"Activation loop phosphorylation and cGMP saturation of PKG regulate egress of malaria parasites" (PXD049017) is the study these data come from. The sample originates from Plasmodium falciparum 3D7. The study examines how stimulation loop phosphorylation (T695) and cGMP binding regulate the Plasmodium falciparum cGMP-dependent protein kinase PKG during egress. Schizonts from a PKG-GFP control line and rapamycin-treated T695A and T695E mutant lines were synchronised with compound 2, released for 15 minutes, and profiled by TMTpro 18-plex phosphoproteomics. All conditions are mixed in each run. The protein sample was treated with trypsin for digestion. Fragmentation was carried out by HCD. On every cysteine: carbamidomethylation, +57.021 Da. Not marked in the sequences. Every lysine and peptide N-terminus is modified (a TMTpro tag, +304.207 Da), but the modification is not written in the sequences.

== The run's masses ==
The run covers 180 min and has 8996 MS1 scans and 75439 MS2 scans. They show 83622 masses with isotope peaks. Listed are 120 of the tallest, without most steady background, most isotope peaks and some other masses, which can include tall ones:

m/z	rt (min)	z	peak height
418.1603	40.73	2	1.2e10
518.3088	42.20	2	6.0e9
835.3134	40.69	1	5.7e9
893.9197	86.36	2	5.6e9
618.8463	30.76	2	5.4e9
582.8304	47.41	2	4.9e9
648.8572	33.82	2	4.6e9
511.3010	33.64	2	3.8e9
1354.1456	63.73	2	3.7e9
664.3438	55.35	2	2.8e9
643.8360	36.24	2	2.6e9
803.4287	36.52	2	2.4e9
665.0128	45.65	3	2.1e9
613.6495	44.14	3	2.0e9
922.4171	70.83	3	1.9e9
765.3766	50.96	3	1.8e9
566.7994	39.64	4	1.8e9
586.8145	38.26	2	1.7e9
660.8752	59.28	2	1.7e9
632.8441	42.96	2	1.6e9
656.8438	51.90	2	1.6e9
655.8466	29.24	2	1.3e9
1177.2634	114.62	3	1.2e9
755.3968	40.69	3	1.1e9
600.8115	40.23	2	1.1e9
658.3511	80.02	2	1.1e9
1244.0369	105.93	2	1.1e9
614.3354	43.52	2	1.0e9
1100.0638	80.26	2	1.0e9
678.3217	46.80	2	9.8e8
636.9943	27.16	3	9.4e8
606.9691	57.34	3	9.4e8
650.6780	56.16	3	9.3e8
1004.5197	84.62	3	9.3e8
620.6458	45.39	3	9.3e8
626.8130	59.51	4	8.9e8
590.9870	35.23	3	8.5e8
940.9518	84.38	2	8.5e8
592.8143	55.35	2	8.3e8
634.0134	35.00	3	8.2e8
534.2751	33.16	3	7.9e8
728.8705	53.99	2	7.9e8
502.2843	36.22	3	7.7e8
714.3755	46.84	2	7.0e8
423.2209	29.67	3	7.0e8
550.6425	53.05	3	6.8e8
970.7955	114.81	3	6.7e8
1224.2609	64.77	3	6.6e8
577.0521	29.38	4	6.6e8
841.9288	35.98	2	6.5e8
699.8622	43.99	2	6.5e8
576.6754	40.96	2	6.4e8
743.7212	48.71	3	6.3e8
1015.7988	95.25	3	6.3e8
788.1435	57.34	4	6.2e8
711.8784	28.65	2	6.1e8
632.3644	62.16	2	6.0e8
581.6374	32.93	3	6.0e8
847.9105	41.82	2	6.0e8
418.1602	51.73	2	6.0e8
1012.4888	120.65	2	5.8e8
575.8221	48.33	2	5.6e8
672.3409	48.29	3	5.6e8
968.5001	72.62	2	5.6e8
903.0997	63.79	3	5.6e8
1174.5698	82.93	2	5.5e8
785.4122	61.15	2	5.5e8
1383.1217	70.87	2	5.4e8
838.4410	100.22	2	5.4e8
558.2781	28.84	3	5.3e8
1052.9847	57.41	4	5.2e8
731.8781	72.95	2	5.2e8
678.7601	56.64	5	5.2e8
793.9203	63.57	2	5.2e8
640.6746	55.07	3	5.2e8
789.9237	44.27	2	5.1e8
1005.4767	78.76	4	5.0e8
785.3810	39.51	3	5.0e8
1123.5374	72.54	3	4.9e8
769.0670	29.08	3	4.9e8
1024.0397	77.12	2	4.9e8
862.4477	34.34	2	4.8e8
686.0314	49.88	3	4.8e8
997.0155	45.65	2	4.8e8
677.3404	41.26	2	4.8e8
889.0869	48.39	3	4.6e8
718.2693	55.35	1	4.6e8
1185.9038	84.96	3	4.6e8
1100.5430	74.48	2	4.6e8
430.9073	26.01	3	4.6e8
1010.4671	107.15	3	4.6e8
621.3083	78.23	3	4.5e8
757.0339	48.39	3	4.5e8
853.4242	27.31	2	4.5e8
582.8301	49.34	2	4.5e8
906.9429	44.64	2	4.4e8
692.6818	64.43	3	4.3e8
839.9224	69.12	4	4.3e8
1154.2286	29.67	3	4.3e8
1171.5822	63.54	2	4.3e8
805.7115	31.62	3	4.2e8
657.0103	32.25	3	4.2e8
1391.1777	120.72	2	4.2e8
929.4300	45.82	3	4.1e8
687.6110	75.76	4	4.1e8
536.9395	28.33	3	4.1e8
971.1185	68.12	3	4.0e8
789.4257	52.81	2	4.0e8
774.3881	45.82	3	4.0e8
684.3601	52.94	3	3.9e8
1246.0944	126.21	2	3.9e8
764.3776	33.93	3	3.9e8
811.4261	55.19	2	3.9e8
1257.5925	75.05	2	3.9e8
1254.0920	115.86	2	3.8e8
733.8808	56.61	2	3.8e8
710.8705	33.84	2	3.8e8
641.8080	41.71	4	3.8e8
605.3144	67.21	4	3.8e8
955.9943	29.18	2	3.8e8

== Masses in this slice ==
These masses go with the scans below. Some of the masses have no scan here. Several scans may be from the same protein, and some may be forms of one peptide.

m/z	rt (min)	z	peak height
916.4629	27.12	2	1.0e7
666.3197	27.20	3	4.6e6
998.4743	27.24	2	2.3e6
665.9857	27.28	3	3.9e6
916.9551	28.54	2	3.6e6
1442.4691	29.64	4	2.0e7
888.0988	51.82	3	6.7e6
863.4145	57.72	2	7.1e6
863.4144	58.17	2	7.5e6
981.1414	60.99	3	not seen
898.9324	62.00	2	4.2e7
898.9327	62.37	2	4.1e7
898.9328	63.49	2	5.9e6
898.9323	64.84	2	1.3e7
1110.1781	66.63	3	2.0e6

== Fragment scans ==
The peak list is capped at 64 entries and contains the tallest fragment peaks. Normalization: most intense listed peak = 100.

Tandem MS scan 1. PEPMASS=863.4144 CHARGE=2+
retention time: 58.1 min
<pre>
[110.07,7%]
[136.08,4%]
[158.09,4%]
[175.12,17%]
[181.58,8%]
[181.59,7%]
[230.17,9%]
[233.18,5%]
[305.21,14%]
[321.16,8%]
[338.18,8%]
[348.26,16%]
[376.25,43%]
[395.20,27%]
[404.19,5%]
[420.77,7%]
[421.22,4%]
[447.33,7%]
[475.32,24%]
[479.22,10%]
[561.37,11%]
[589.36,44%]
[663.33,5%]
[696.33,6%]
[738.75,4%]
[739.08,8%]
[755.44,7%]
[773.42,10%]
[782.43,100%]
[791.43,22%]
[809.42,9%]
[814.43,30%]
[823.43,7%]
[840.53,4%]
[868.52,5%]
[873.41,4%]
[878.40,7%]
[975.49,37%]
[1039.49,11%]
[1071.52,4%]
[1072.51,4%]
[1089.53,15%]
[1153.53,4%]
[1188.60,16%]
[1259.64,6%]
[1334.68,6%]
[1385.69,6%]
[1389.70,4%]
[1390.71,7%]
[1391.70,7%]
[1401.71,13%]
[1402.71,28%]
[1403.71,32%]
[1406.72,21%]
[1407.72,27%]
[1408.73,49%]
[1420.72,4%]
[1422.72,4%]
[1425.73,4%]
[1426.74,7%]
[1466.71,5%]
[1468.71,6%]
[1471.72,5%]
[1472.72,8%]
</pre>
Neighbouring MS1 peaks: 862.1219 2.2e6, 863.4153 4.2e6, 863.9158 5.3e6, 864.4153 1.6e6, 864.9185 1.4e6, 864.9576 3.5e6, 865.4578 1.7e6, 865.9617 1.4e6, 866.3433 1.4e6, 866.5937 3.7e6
Match: AVNPS[Phospho]ISSTM[Oxidation]YR
Confidence: 0.90
Protein: Early transcribed membrane protein 2 (PF3D7_0202500, O96128)
What each peak is: 175.12 y1, 338.18 y2, 873.41 y7, 376.25 b1, 475.32 b2, 589.36 b3, 158.09 y1-17, 321.16 y2-17, 421.22 y3-64, 696.33 y6-64, 809.42 y7-64, 1039.49 y9-98, 1153.53 y10-98, 755.44 b5-98, 868.52 b6-98, 348.26 a1, 447.33 a2, 561.37 a3, 814.43 parent-98^2, 136.08 imm Y, 305.21 intact tag

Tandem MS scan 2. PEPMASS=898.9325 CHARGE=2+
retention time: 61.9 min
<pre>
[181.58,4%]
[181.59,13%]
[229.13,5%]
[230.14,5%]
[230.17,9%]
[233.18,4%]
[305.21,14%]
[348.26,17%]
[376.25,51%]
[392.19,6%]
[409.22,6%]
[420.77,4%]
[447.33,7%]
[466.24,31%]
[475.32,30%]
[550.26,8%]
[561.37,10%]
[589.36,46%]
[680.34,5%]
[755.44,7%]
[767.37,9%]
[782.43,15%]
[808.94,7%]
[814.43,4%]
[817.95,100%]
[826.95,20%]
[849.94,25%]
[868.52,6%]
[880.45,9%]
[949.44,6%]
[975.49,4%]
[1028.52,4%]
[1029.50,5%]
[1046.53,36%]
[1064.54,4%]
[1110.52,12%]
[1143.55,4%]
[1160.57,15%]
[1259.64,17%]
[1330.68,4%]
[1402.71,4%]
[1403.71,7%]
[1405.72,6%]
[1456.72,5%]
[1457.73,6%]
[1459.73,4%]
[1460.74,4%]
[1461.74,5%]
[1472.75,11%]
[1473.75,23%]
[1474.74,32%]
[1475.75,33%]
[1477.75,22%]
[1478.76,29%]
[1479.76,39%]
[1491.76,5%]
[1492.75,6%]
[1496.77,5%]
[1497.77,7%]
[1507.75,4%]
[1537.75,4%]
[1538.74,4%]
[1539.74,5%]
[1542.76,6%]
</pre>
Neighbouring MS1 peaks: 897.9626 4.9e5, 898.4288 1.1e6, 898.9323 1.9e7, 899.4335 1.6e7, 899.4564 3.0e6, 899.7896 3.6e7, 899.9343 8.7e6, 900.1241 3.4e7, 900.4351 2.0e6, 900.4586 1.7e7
Against scan 1, this peptide measures about 71.04 Da heavier. The peaks in common include scan 1's b1, b2 and b3. Moved by the same mass: scan 1's y2 to 409.22 (y3 here).
Match: AVNPS[Phospho]ISSTM[Oxidation]YRA
Confidence: 0.60
Not ruled out: AVNPSIS[Phospho]STM[Oxidation]YRA, 0.20; AVNPSISS[Phospho]TM[Oxidation]YRA, 0.15
The fragments leave the site open.
Protein: Early transcribed membrane protein 2 (PF3D7_0202500, O96128)
What each peak is (first sequence): 409.22 y3, 376.25 b1, 475.32 b2, 589.36 b3, 229.13 y2-17, 392.19 y3-17, 680.34 y6-64, 767.37 y7-64, 880.45 y8-64, 1110.52 y10-98, 755.44 b5-98, 868.52 b6-98, 348.26 a1, 447.33 a2, 561.37 a3, 849.94 parent-98^2, 305.21 intact tag

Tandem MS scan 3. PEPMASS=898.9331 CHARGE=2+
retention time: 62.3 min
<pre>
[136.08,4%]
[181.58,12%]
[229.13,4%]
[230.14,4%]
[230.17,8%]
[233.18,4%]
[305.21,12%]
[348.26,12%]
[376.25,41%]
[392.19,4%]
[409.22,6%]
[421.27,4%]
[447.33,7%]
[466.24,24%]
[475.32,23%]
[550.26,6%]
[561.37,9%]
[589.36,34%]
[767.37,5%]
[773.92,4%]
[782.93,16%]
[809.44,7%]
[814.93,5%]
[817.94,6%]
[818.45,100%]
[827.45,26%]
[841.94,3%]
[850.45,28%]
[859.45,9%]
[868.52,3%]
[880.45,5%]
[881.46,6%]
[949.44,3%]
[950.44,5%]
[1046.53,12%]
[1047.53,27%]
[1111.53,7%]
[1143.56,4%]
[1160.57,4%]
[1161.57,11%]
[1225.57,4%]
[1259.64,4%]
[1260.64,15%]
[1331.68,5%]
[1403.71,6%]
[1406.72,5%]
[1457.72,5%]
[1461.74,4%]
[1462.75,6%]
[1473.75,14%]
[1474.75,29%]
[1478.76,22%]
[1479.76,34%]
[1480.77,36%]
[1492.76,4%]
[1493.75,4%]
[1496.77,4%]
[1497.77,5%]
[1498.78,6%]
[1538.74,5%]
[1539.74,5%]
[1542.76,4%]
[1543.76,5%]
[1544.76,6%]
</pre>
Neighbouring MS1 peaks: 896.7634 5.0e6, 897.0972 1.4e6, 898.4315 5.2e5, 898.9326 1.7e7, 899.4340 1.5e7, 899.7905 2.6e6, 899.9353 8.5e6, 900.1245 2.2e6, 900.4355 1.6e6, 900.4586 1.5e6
Match: AVNPS[Phospho]ISSTM[Oxidation]YRA
Confidence: 0.45
Not ruled out: AVNPSIS[Phospho]STM[Oxidation]YRA, 0.20; AVNPSISS[Phospho]TM[Oxidation]YRA, 0.20
The fragments leave the site open.
Protein: Early transcribed membrane protein 2 (PF3D7_0202500, O96128)
What each peak is (first sequence): 409.22 y3, 376.25 b1, 475.32 b2, 589.36 b3, 229.13 y2-17, 392.19 y3-17, 767.37 y7-64, 880.45 y8-64, 868.52 b6-98, 348.26 a1, 447.33 a2, 561.37 a3, 136.08 imm Y, 305.21 intact tag

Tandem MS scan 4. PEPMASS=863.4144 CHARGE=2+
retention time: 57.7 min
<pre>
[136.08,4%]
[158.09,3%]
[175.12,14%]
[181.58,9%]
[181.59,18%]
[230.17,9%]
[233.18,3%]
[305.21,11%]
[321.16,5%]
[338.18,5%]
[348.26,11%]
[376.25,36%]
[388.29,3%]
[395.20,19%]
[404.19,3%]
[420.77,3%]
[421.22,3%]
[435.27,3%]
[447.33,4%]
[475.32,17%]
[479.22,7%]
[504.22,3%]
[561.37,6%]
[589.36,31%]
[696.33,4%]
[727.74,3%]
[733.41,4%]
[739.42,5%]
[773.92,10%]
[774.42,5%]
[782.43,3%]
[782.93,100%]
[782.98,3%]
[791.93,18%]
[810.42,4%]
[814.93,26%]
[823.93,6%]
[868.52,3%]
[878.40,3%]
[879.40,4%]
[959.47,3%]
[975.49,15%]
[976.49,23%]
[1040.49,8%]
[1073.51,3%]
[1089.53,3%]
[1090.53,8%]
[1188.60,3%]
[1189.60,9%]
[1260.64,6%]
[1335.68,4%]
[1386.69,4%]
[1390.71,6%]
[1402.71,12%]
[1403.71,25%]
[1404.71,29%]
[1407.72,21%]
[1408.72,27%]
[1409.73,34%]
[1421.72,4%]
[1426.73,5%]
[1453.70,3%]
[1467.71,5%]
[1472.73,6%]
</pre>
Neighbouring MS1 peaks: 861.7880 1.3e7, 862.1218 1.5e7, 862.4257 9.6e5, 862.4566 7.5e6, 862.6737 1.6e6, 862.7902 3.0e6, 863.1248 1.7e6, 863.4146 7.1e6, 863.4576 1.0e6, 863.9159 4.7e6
Match: AVNPS[Phospho]ISSTM[Oxidation]YR
Confidence: 0.35
Not ruled out: AVNPSISS[Phospho]TM[Oxidation]YR, 0.20; AVNPSIS[Phospho]STM[Oxidation]YR, 0.15; AVNPSISST[Phospho]M[Oxidation]YR, 0.05
The fragments leave the site open.
Protein: Early transcribed membrane protein 2 (PF3D7_0202500, O96128), if the peptide is right
What each peak is (first sequence): 175.12 y1, 338.18 y2, 376.25 b1, 475.32 b2, 589.36 b3, 158.09 y1-17, 321.16 y2-17, 421.22 y3-64, 696.33 y6-64, 868.52 b6-98, 348.26 a1, 447.33 a2, 561.37 a3, 136.08 imm Y, 305.21 intact tag

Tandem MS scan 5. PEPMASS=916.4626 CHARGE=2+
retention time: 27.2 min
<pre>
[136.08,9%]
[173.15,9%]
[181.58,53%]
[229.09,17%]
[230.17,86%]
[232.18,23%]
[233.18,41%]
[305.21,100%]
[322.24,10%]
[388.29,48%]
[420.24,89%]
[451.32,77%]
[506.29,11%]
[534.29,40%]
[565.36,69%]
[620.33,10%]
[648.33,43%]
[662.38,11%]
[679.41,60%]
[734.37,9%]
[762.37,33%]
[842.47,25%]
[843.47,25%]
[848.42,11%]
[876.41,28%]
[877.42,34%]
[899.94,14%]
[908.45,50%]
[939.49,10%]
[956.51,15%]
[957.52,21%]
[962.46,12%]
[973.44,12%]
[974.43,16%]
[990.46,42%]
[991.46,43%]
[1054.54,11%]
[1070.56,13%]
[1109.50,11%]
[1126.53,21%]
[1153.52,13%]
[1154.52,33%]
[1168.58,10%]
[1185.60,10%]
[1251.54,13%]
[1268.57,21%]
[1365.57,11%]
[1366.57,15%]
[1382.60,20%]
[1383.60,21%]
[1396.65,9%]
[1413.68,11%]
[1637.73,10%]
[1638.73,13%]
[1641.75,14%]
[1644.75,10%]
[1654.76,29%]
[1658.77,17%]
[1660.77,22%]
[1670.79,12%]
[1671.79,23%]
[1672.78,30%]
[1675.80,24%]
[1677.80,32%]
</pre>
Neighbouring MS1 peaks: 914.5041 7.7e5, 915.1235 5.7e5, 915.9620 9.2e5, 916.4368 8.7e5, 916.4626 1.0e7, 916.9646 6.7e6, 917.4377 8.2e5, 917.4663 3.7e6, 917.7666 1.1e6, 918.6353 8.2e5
Match: DNNNNNYNNK
Confidence: 0.99
Protein: FHA domain protein, putative (PF3D7_0909700, Q8I355)
What each peak is: 451.32 y1, 565.36 y2, 679.41 y3, 842.47 y4, 956.51 y5, 1070.56 y6, 420.24 b1, 534.29 b2, 648.33 b3, 762.37 b4, 876.41 b5, 990.46 b6, 1153.52 b7, 662.38 y3-17, 939.49 y5-17, 973.44 b6-17, 506.29 a2, 620.33 a3, 734.37 a4, 848.42 a5, 962.46 a6, 136.08 imm Y, 305.21 intact tag, 843.47 y4 M+1, 991.46 b6 M+1

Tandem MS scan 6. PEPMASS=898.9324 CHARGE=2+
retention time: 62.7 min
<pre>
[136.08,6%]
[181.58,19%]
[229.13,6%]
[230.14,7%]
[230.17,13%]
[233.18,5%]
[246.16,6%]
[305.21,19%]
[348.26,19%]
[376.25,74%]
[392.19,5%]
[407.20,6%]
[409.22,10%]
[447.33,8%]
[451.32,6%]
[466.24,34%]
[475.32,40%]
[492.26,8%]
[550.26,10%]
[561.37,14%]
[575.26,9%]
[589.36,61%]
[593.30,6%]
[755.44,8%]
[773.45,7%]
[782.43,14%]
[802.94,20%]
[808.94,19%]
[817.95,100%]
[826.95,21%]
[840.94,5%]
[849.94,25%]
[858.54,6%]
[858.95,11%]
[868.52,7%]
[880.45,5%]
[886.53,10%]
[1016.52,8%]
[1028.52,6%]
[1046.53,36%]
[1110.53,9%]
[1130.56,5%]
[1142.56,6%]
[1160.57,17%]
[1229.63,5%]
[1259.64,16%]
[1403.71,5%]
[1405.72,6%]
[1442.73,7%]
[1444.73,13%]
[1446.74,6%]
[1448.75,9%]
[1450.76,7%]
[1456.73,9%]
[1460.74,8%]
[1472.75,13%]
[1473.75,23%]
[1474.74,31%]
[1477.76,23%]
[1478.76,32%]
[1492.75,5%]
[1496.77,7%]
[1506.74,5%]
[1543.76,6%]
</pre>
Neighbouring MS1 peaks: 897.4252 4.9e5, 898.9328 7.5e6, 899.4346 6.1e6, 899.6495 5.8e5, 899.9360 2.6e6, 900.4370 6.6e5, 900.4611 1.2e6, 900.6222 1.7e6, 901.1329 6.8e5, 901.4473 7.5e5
Match: AVNPSISS[Phospho]TM[Oxidation]YRA
Confidence: 0.45
Not ruled out: AVNPSIS[Phospho]STM[Oxidation]YRA, 0.45; AVNPSISST[Phospho]M[Oxidation]YRA, 0.10
The fragments leave the site open.
Protein: Early transcribed membrane protein 2 (PF3D7_0202500, O96128)
What each peak is (first sequence): 246.16 y2, 409.22 y3, 376.25 b1, 475.32 b2, 589.36 b3, 773.45 b5, 886.53 b6, 229.13 y2-17, 392.19 y3-17, 492.26 y4-64, 593.30 y5-64, 1110.53 y10-98, 755.44 b5-18, 868.52 b6-18, 348.26 a1, 447.33 a2, 561.37 a3, 858.54 a6, 849.94 parent-98^2, 136.08 imm Y, 305.21 intact tag

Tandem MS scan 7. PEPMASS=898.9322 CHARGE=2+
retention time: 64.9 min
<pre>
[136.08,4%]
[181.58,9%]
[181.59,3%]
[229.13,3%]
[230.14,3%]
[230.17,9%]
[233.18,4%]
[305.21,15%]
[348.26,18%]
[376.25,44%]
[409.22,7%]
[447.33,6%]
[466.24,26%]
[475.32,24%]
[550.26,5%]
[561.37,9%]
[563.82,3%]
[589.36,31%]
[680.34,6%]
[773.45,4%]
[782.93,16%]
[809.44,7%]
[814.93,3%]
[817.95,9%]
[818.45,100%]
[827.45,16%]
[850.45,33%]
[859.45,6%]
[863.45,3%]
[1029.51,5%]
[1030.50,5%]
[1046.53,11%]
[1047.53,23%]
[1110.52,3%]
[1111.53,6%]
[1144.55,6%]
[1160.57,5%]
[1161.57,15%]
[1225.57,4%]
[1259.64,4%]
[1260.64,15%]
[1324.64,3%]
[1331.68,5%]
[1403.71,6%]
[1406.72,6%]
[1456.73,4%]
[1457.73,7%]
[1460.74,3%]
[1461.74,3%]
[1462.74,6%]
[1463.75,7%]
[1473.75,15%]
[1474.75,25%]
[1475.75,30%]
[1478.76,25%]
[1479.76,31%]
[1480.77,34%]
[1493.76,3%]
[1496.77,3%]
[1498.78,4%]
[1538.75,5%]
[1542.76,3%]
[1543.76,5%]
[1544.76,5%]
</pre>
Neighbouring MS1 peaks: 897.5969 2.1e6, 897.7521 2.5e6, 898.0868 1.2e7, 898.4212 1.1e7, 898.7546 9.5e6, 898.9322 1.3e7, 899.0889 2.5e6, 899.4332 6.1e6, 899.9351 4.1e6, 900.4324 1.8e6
Match: AVNPSIS[Phospho]STM[Oxidation]YRA
Confidence: 0.45
Not ruled out: AVNPSISS[Phospho]TM[Oxidation]YRA, 0.30; AVNPSISST[Phospho]M[Oxidation]YRA, 0.10
The fragments leave the site open.
Protein: Early transcribed membrane protein 2 (PF3D7_0202500, O96128)
What each peak is (first sequence): 409.22 y3, 376.25 b1, 475.32 b2, 589.36 b3, 773.45 b5, 229.13 y2-17, 680.34 y6-64, 1110.52 y10-98, 1324.64 b10-64, 348.26 a1, 447.33 a2, 561.37 a3, 136.08 imm Y, 305.21 intact tag

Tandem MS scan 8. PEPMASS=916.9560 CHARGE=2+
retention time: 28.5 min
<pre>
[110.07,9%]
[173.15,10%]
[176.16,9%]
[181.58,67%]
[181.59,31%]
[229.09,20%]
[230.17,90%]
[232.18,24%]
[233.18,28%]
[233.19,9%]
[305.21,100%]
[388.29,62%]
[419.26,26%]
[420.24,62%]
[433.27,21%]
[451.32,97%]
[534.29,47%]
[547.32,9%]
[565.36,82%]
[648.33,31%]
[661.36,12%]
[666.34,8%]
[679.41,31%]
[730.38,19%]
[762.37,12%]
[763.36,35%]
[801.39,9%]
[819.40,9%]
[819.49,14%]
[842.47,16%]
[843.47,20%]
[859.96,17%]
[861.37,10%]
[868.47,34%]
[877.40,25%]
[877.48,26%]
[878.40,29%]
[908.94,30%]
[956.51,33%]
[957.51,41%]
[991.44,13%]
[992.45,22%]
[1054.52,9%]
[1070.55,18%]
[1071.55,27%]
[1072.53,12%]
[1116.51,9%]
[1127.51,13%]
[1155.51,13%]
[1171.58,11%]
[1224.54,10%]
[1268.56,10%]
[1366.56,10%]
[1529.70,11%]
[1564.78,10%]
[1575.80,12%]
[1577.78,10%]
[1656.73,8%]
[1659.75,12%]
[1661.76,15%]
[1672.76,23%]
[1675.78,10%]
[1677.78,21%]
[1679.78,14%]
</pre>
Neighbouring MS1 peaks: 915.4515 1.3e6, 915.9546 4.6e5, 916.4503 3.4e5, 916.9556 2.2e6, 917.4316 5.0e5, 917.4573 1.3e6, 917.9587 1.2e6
Relative to scan 5, the neutral mass is about 0.99 Da heavier. Recurring here: scan 5's b2, b3, y1, y2, y3, y4, y5 and y6. Moved by the same mass: scan 5's b4 to 763.36, b5 to 877.40, b6 to 991.44.
Match: DNNN[Deamidated]NNYNNK
Confidence: 0.60
Not ruled out: DNNNN[Deamidated]NYNNK, 0.40
The fragments leave the site open.
Protein: FHA domain protein, putative (PF3D7_0909700, Q8I355)
What each peak is (first sequence): 451.32 y1, 565.36 y2, 679.41 y3, 842.47 y4, 956.51 y5, 1070.55 y6, 420.24 b1, 534.29 b2, 648.33 b3, 763.36 b4, 877.40 b5, 991.44 b6, 1268.56 b8, 305.21 intact tag

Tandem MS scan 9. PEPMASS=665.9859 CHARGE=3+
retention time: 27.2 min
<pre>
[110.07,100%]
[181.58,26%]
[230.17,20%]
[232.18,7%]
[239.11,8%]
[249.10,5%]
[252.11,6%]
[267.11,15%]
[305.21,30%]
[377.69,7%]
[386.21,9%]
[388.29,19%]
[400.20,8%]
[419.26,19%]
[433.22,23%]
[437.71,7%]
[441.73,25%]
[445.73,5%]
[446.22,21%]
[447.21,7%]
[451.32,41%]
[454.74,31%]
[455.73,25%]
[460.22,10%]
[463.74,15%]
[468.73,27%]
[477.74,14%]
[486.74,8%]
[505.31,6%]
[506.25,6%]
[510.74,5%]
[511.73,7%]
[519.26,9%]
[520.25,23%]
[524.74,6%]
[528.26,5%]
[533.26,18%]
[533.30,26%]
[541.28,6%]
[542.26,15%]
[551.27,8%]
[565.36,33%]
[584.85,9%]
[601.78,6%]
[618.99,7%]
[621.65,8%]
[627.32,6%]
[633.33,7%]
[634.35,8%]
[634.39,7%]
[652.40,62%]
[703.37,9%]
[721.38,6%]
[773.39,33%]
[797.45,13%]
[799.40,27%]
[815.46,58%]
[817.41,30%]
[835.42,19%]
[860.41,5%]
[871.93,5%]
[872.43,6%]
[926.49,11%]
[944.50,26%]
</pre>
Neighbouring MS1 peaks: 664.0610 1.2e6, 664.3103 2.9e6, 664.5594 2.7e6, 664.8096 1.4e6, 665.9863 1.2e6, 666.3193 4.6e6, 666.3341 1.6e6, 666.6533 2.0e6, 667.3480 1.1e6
Match: NNTS[Phospho]NHEYSNK
Confidence: 0.95
Protein: FHA domain protein, putative (PF3D7_0909700, Q8I355)
What each peak is: 451.32 y1, 565.36 y2, 652.40 y3, 815.46 y4, 944.50 y5, 541.28 y6^2, 419.26 b1, 533.30 b2, 634.35 b3, 634.39 y3-18, 797.45 y4-18, 926.49 y5-18, 703.37 b4-98, 817.41 b5-98, 477.74 b6-98^2, 542.26 b7-98^2, 505.31 a2, 633.33 parent-98^3, 239.11 int. HE-28, 249.10 int. HE-18, 252.11 int. NH, 267.11 int. HE, 110.07 imm H, 305.21 intact tag

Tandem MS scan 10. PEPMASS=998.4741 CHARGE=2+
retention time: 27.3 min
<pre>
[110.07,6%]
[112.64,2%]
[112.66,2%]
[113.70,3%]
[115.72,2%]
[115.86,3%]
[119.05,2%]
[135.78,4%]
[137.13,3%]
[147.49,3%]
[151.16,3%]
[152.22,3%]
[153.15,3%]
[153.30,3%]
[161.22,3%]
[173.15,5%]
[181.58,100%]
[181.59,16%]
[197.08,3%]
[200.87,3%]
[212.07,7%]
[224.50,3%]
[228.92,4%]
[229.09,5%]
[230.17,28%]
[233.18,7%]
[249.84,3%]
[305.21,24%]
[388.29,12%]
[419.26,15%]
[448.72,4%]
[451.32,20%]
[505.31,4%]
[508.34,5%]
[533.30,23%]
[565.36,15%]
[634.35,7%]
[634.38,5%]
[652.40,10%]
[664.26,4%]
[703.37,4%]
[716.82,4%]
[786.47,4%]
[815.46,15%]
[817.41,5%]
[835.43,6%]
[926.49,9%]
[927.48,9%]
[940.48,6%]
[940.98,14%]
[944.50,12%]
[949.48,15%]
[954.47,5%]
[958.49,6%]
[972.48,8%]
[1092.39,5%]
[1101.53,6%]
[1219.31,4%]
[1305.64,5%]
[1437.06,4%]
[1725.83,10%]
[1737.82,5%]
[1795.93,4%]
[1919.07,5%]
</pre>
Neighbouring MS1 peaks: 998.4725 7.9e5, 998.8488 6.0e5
The same neutral mass as scan 9, in a different charge state and at about the same time. Recurring here: scan 9's b1, b2, b3, y1, y2, y3, y4 and y5.
Match: NNTS[Phospho]NHEYSNK
Confidence: 0.85
Not ruled out: NNTSNHEYS[Phospho]NK, 0.10
The fragments leave the site open.
Protein: FHA domain protein, putative (PF3D7_0909700, Q8I355)
What each peak is (first sequence): 451.32 y1, 565.36 y2, 652.40 y3, 815.46 y4, 944.50 y5, 419.26 b1, 533.30 b2, 634.35 b3, 634.38 y3-18, 926.49 y5-18, 927.48 y5-17, 703.37 b4-98, 817.41 b5-98, 954.47 b6-98, 664.26 b8-17^2, 505.31 a2, 949.48 parent-98^2, 110.07 imm H, 305.21 intact tag

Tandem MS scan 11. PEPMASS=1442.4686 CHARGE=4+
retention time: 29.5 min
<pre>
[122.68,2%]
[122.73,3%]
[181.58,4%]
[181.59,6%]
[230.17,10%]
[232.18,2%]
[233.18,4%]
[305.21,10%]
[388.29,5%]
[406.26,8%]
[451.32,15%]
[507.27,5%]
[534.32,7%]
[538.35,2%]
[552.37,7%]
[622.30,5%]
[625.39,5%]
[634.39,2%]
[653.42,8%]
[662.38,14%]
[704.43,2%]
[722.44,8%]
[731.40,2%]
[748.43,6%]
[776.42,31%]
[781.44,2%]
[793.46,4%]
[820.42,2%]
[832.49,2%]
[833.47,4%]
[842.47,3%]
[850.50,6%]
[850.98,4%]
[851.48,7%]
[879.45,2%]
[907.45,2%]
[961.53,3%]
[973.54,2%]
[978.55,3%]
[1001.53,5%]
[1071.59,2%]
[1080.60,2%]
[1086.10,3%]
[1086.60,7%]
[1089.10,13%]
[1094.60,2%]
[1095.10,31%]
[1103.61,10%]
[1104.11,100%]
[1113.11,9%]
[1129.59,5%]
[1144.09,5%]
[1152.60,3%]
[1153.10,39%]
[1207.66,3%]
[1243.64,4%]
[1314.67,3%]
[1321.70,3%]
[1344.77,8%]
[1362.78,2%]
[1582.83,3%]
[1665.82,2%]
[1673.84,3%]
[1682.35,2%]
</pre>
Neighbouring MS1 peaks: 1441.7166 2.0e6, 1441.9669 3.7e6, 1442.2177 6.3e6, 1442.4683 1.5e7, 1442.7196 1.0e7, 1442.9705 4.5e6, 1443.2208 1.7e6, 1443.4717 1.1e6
Match: none found

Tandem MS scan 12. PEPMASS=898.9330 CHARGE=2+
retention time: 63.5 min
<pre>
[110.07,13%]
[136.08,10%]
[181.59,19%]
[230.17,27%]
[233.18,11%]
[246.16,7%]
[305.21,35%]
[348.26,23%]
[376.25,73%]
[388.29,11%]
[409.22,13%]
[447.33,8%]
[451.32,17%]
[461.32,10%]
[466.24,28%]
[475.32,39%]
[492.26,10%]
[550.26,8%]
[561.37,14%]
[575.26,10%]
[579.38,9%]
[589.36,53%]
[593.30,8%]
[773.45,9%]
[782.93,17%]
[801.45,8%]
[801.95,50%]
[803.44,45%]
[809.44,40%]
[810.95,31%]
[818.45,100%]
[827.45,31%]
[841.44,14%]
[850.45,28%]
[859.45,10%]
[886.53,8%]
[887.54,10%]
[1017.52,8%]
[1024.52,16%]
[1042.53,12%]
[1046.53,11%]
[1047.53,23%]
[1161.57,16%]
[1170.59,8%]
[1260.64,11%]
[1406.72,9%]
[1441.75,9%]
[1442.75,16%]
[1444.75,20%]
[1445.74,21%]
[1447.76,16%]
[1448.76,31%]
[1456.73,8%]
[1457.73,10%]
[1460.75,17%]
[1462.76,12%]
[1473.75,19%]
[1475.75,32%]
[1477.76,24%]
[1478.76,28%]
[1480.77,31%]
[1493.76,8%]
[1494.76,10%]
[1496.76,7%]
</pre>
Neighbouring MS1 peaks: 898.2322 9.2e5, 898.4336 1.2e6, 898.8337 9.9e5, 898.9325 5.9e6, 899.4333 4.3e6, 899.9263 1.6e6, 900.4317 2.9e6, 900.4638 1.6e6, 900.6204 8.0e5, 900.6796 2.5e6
Match: AVNPSIS[Phospho]STM[Oxidation]YRA
Confidence: 0.45
Not ruled out: AVNPSISS[Phospho]TM[Oxidation]YRA, 0.40; AVNPSISST[Phospho]M[Oxidation]YRA, 0.10
The fragments leave the site open.
Protein: Early transcribed membrane protein 2 (PF3D7_0202500, O96128)
What each peak is (first sequence): 246.16 y2, 409.22 y3, 376.25 b1, 475.32 b2, 589.36 b3, 773.45 b5, 886.53 b6, 492.26 y4-64, 593.30 y5-64, 348.26 a1, 447.33 a2, 561.37 a3, 136.08 imm Y, 305.21 intact tag, 887.54 b6 M+1

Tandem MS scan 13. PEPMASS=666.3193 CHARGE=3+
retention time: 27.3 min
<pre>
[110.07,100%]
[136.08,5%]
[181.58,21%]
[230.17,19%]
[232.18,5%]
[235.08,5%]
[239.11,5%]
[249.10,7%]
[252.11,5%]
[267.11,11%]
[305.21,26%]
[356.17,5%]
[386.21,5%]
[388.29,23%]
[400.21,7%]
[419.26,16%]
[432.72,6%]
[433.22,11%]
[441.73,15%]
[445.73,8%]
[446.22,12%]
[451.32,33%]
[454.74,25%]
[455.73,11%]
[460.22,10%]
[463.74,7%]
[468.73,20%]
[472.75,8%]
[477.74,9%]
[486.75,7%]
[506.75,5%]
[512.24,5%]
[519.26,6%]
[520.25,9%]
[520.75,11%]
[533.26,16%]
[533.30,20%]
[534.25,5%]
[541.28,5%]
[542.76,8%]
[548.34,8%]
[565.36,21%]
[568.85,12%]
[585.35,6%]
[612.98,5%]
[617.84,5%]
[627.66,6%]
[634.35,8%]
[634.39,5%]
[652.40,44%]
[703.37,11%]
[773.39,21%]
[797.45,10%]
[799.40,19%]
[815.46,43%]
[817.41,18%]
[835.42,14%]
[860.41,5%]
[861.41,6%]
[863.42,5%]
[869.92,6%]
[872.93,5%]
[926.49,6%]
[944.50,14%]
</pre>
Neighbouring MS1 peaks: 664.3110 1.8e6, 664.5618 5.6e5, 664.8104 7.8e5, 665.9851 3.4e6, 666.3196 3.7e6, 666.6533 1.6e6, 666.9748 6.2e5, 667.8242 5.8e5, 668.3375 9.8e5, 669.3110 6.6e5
Match: NNTS[Phospho]NHEYSNK isolated at M+1
Confidence: 0.95
Protein: FHA domain protein, putative (PF3D7_0909700, Q8I355)
What each peak is: 451.32 y1, 565.36 y2, 652.40 y3, 815.46 y4, 944.50 y5, 541.28 y6^2, 419.26 b1, 533.30 b2, 634.35 b3, 548.34 y2-17, 634.39 y3-18, 797.45 y4-18, 926.49 y5-18, 703.37 b4-98, 817.41 b5-98, 477.74 b6-98^2, 239.11 int. HE-28, 249.10 int. HE-18, 252.11 int. NH, 267.11 int. HE, 110.07 imm H, 136.08 imm Y, 305.21 intact tag

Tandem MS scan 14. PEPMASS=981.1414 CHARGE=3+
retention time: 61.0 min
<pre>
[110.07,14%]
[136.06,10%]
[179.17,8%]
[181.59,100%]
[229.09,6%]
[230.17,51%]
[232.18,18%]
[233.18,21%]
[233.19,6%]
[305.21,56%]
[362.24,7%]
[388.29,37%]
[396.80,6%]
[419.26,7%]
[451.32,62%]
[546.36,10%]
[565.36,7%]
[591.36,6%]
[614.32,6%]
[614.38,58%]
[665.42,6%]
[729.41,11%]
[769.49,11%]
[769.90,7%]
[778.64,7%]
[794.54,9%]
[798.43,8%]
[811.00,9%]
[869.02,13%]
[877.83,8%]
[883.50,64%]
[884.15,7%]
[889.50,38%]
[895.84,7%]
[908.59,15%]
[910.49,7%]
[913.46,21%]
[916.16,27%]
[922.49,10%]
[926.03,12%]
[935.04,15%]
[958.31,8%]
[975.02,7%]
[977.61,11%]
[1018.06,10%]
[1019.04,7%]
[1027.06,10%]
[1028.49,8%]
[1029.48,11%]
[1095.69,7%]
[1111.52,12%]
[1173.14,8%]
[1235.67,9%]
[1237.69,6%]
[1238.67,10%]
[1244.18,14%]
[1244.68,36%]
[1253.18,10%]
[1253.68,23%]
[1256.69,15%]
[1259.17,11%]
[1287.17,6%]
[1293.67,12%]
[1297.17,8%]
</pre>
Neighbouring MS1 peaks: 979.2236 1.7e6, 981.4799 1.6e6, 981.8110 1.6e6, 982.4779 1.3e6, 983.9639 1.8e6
Match: unassigned

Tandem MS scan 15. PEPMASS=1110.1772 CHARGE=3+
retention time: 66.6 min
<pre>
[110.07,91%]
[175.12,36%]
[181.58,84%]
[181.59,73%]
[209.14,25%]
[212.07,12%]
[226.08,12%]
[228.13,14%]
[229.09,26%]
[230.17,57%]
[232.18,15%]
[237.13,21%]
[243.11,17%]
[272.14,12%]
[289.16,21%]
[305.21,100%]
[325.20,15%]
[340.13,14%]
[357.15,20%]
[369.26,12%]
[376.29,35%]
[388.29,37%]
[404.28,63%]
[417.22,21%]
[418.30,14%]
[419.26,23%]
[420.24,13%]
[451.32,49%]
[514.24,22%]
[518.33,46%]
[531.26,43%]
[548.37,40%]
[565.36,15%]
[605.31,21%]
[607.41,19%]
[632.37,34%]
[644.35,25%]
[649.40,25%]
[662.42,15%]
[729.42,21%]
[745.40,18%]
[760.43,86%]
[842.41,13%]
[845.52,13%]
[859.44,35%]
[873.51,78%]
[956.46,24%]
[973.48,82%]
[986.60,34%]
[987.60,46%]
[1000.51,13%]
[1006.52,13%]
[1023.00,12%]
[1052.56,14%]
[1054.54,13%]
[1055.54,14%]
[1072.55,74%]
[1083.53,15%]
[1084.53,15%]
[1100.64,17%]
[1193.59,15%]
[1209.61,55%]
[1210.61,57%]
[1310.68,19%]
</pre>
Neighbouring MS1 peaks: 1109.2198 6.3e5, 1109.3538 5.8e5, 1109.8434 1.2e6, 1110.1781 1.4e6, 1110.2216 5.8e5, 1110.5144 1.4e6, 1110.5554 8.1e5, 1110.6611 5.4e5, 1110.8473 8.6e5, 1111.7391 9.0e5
Match: VNNQIINNES[Phospho]NNS[Phospho]NVHVNNTLNQNR isolated at M+1
Confidence: 0.80
Not ruled out: VNNQIINNES[Phospho]NNS[Phospho]N[Deamidated]VHVNNTLNQNR, 0.05
The extra dalton could be deamidation or an isotope peak.
Protein: FHA domain protein, putative (PF3D7_0909700, Q8I355)
What each peak is (first sequence): 175.12 y1, 289.16 y2, 417.22 y3, 531.26 y4, 644.35 y5, 745.40 y6, 859.44 y7, 973.48 y8, 1072.55 y9, 1209.61 y10, 605.31 y10^2, 404.28 b1, 518.33 b2, 632.37 b3, 760.43 b4, 873.51 b5, 986.60 b6, 1100.64 b7, 272.14 y2-17, 514.24 y4-17, 842.41 y7-17, 956.46 y8-17, 1054.54 y9-18, 376.29 a1, 845.52 a5, 209.14 int. VH-28, 228.13 int. IN, 229.09 int. NN, 237.13 int. VH, 243.11 int. NQ, 357.15 int. NNQ, 110.07 imm H, 305.21 intact tag, 987.60 b6 M+1, 1055.54 y9-18 M+1, 1210.61 y10 M+1

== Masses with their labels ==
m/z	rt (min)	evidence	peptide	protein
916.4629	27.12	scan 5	DNNNNNYNNK	FHA domain protein, putative (Q8I355)
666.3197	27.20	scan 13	NNTS[Phospho]NHEYSNK isolated at M+1	FHA domain protein, putative (Q8I355)
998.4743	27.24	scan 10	NNTS[Phospho]NHEYSNK (site uncertain)	FHA domain protein, putative (Q8I355)
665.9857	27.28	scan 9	NNTS[Phospho]NHEYSNK	FHA domain protein, putative (Q8I355)
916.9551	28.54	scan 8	DNNN[Deamidated]NNYNNK (site uncertain)	FHA domain protein, putative (Q8I355)
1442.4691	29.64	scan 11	unknown	-
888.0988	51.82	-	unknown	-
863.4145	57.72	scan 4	AVNPS[Phospho]ISSTM[Oxidation]YR (only a guess)	Early transcribed membrane protein 2 (O96128), if the peptide is right
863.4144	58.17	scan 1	AVNPS[Phospho]ISSTM[Oxidation]YR	Early transcribed membrane protein 2 (O96128)
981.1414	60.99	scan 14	unknown	-
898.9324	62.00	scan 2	AVNPS[Phospho]ISSTM[Oxidation]YRA (site uncertain)	Early transcribed membrane protein 2 (O96128)
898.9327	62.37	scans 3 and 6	AVNPSISS[Phospho]TM[Oxidation]YRA (site uncertain)	Early transcribed membrane protein 2 (O96128)
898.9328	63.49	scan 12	AVNPSIS[Phospho]STM[Oxidation]YRA (site uncertain)	Early transcribed membrane protein 2 (O96128)
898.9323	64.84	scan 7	AVNPSIS[Phospho]STM[Oxidation]YRA (site uncertain)	Early transcribed membrane protein 2 (O96128)
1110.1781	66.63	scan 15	VNNQIINNES[Phospho]NNS[Phospho]NVHVNNTLNQNR isolated at M+1 (uncertain)	FHA domain protein, putative (Q8I355)

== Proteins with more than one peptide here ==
- Scans 1, 2, 3, 6, 7 and 12: 2 peptides of Early transcribed membrane protein 2 (PF3D7_0202500, O96128). These scans cover residues 94-106 of its 106 residues. Scan 4 may belong here too.
- Scans 5, 8, 9, 10, 13 and 15: 3 peptides of FHA domain protein, putative (PF3D7_0909700, Q8I355). These scans cover residues 350-360, 456-465 and 861-885 of its 1036 residues.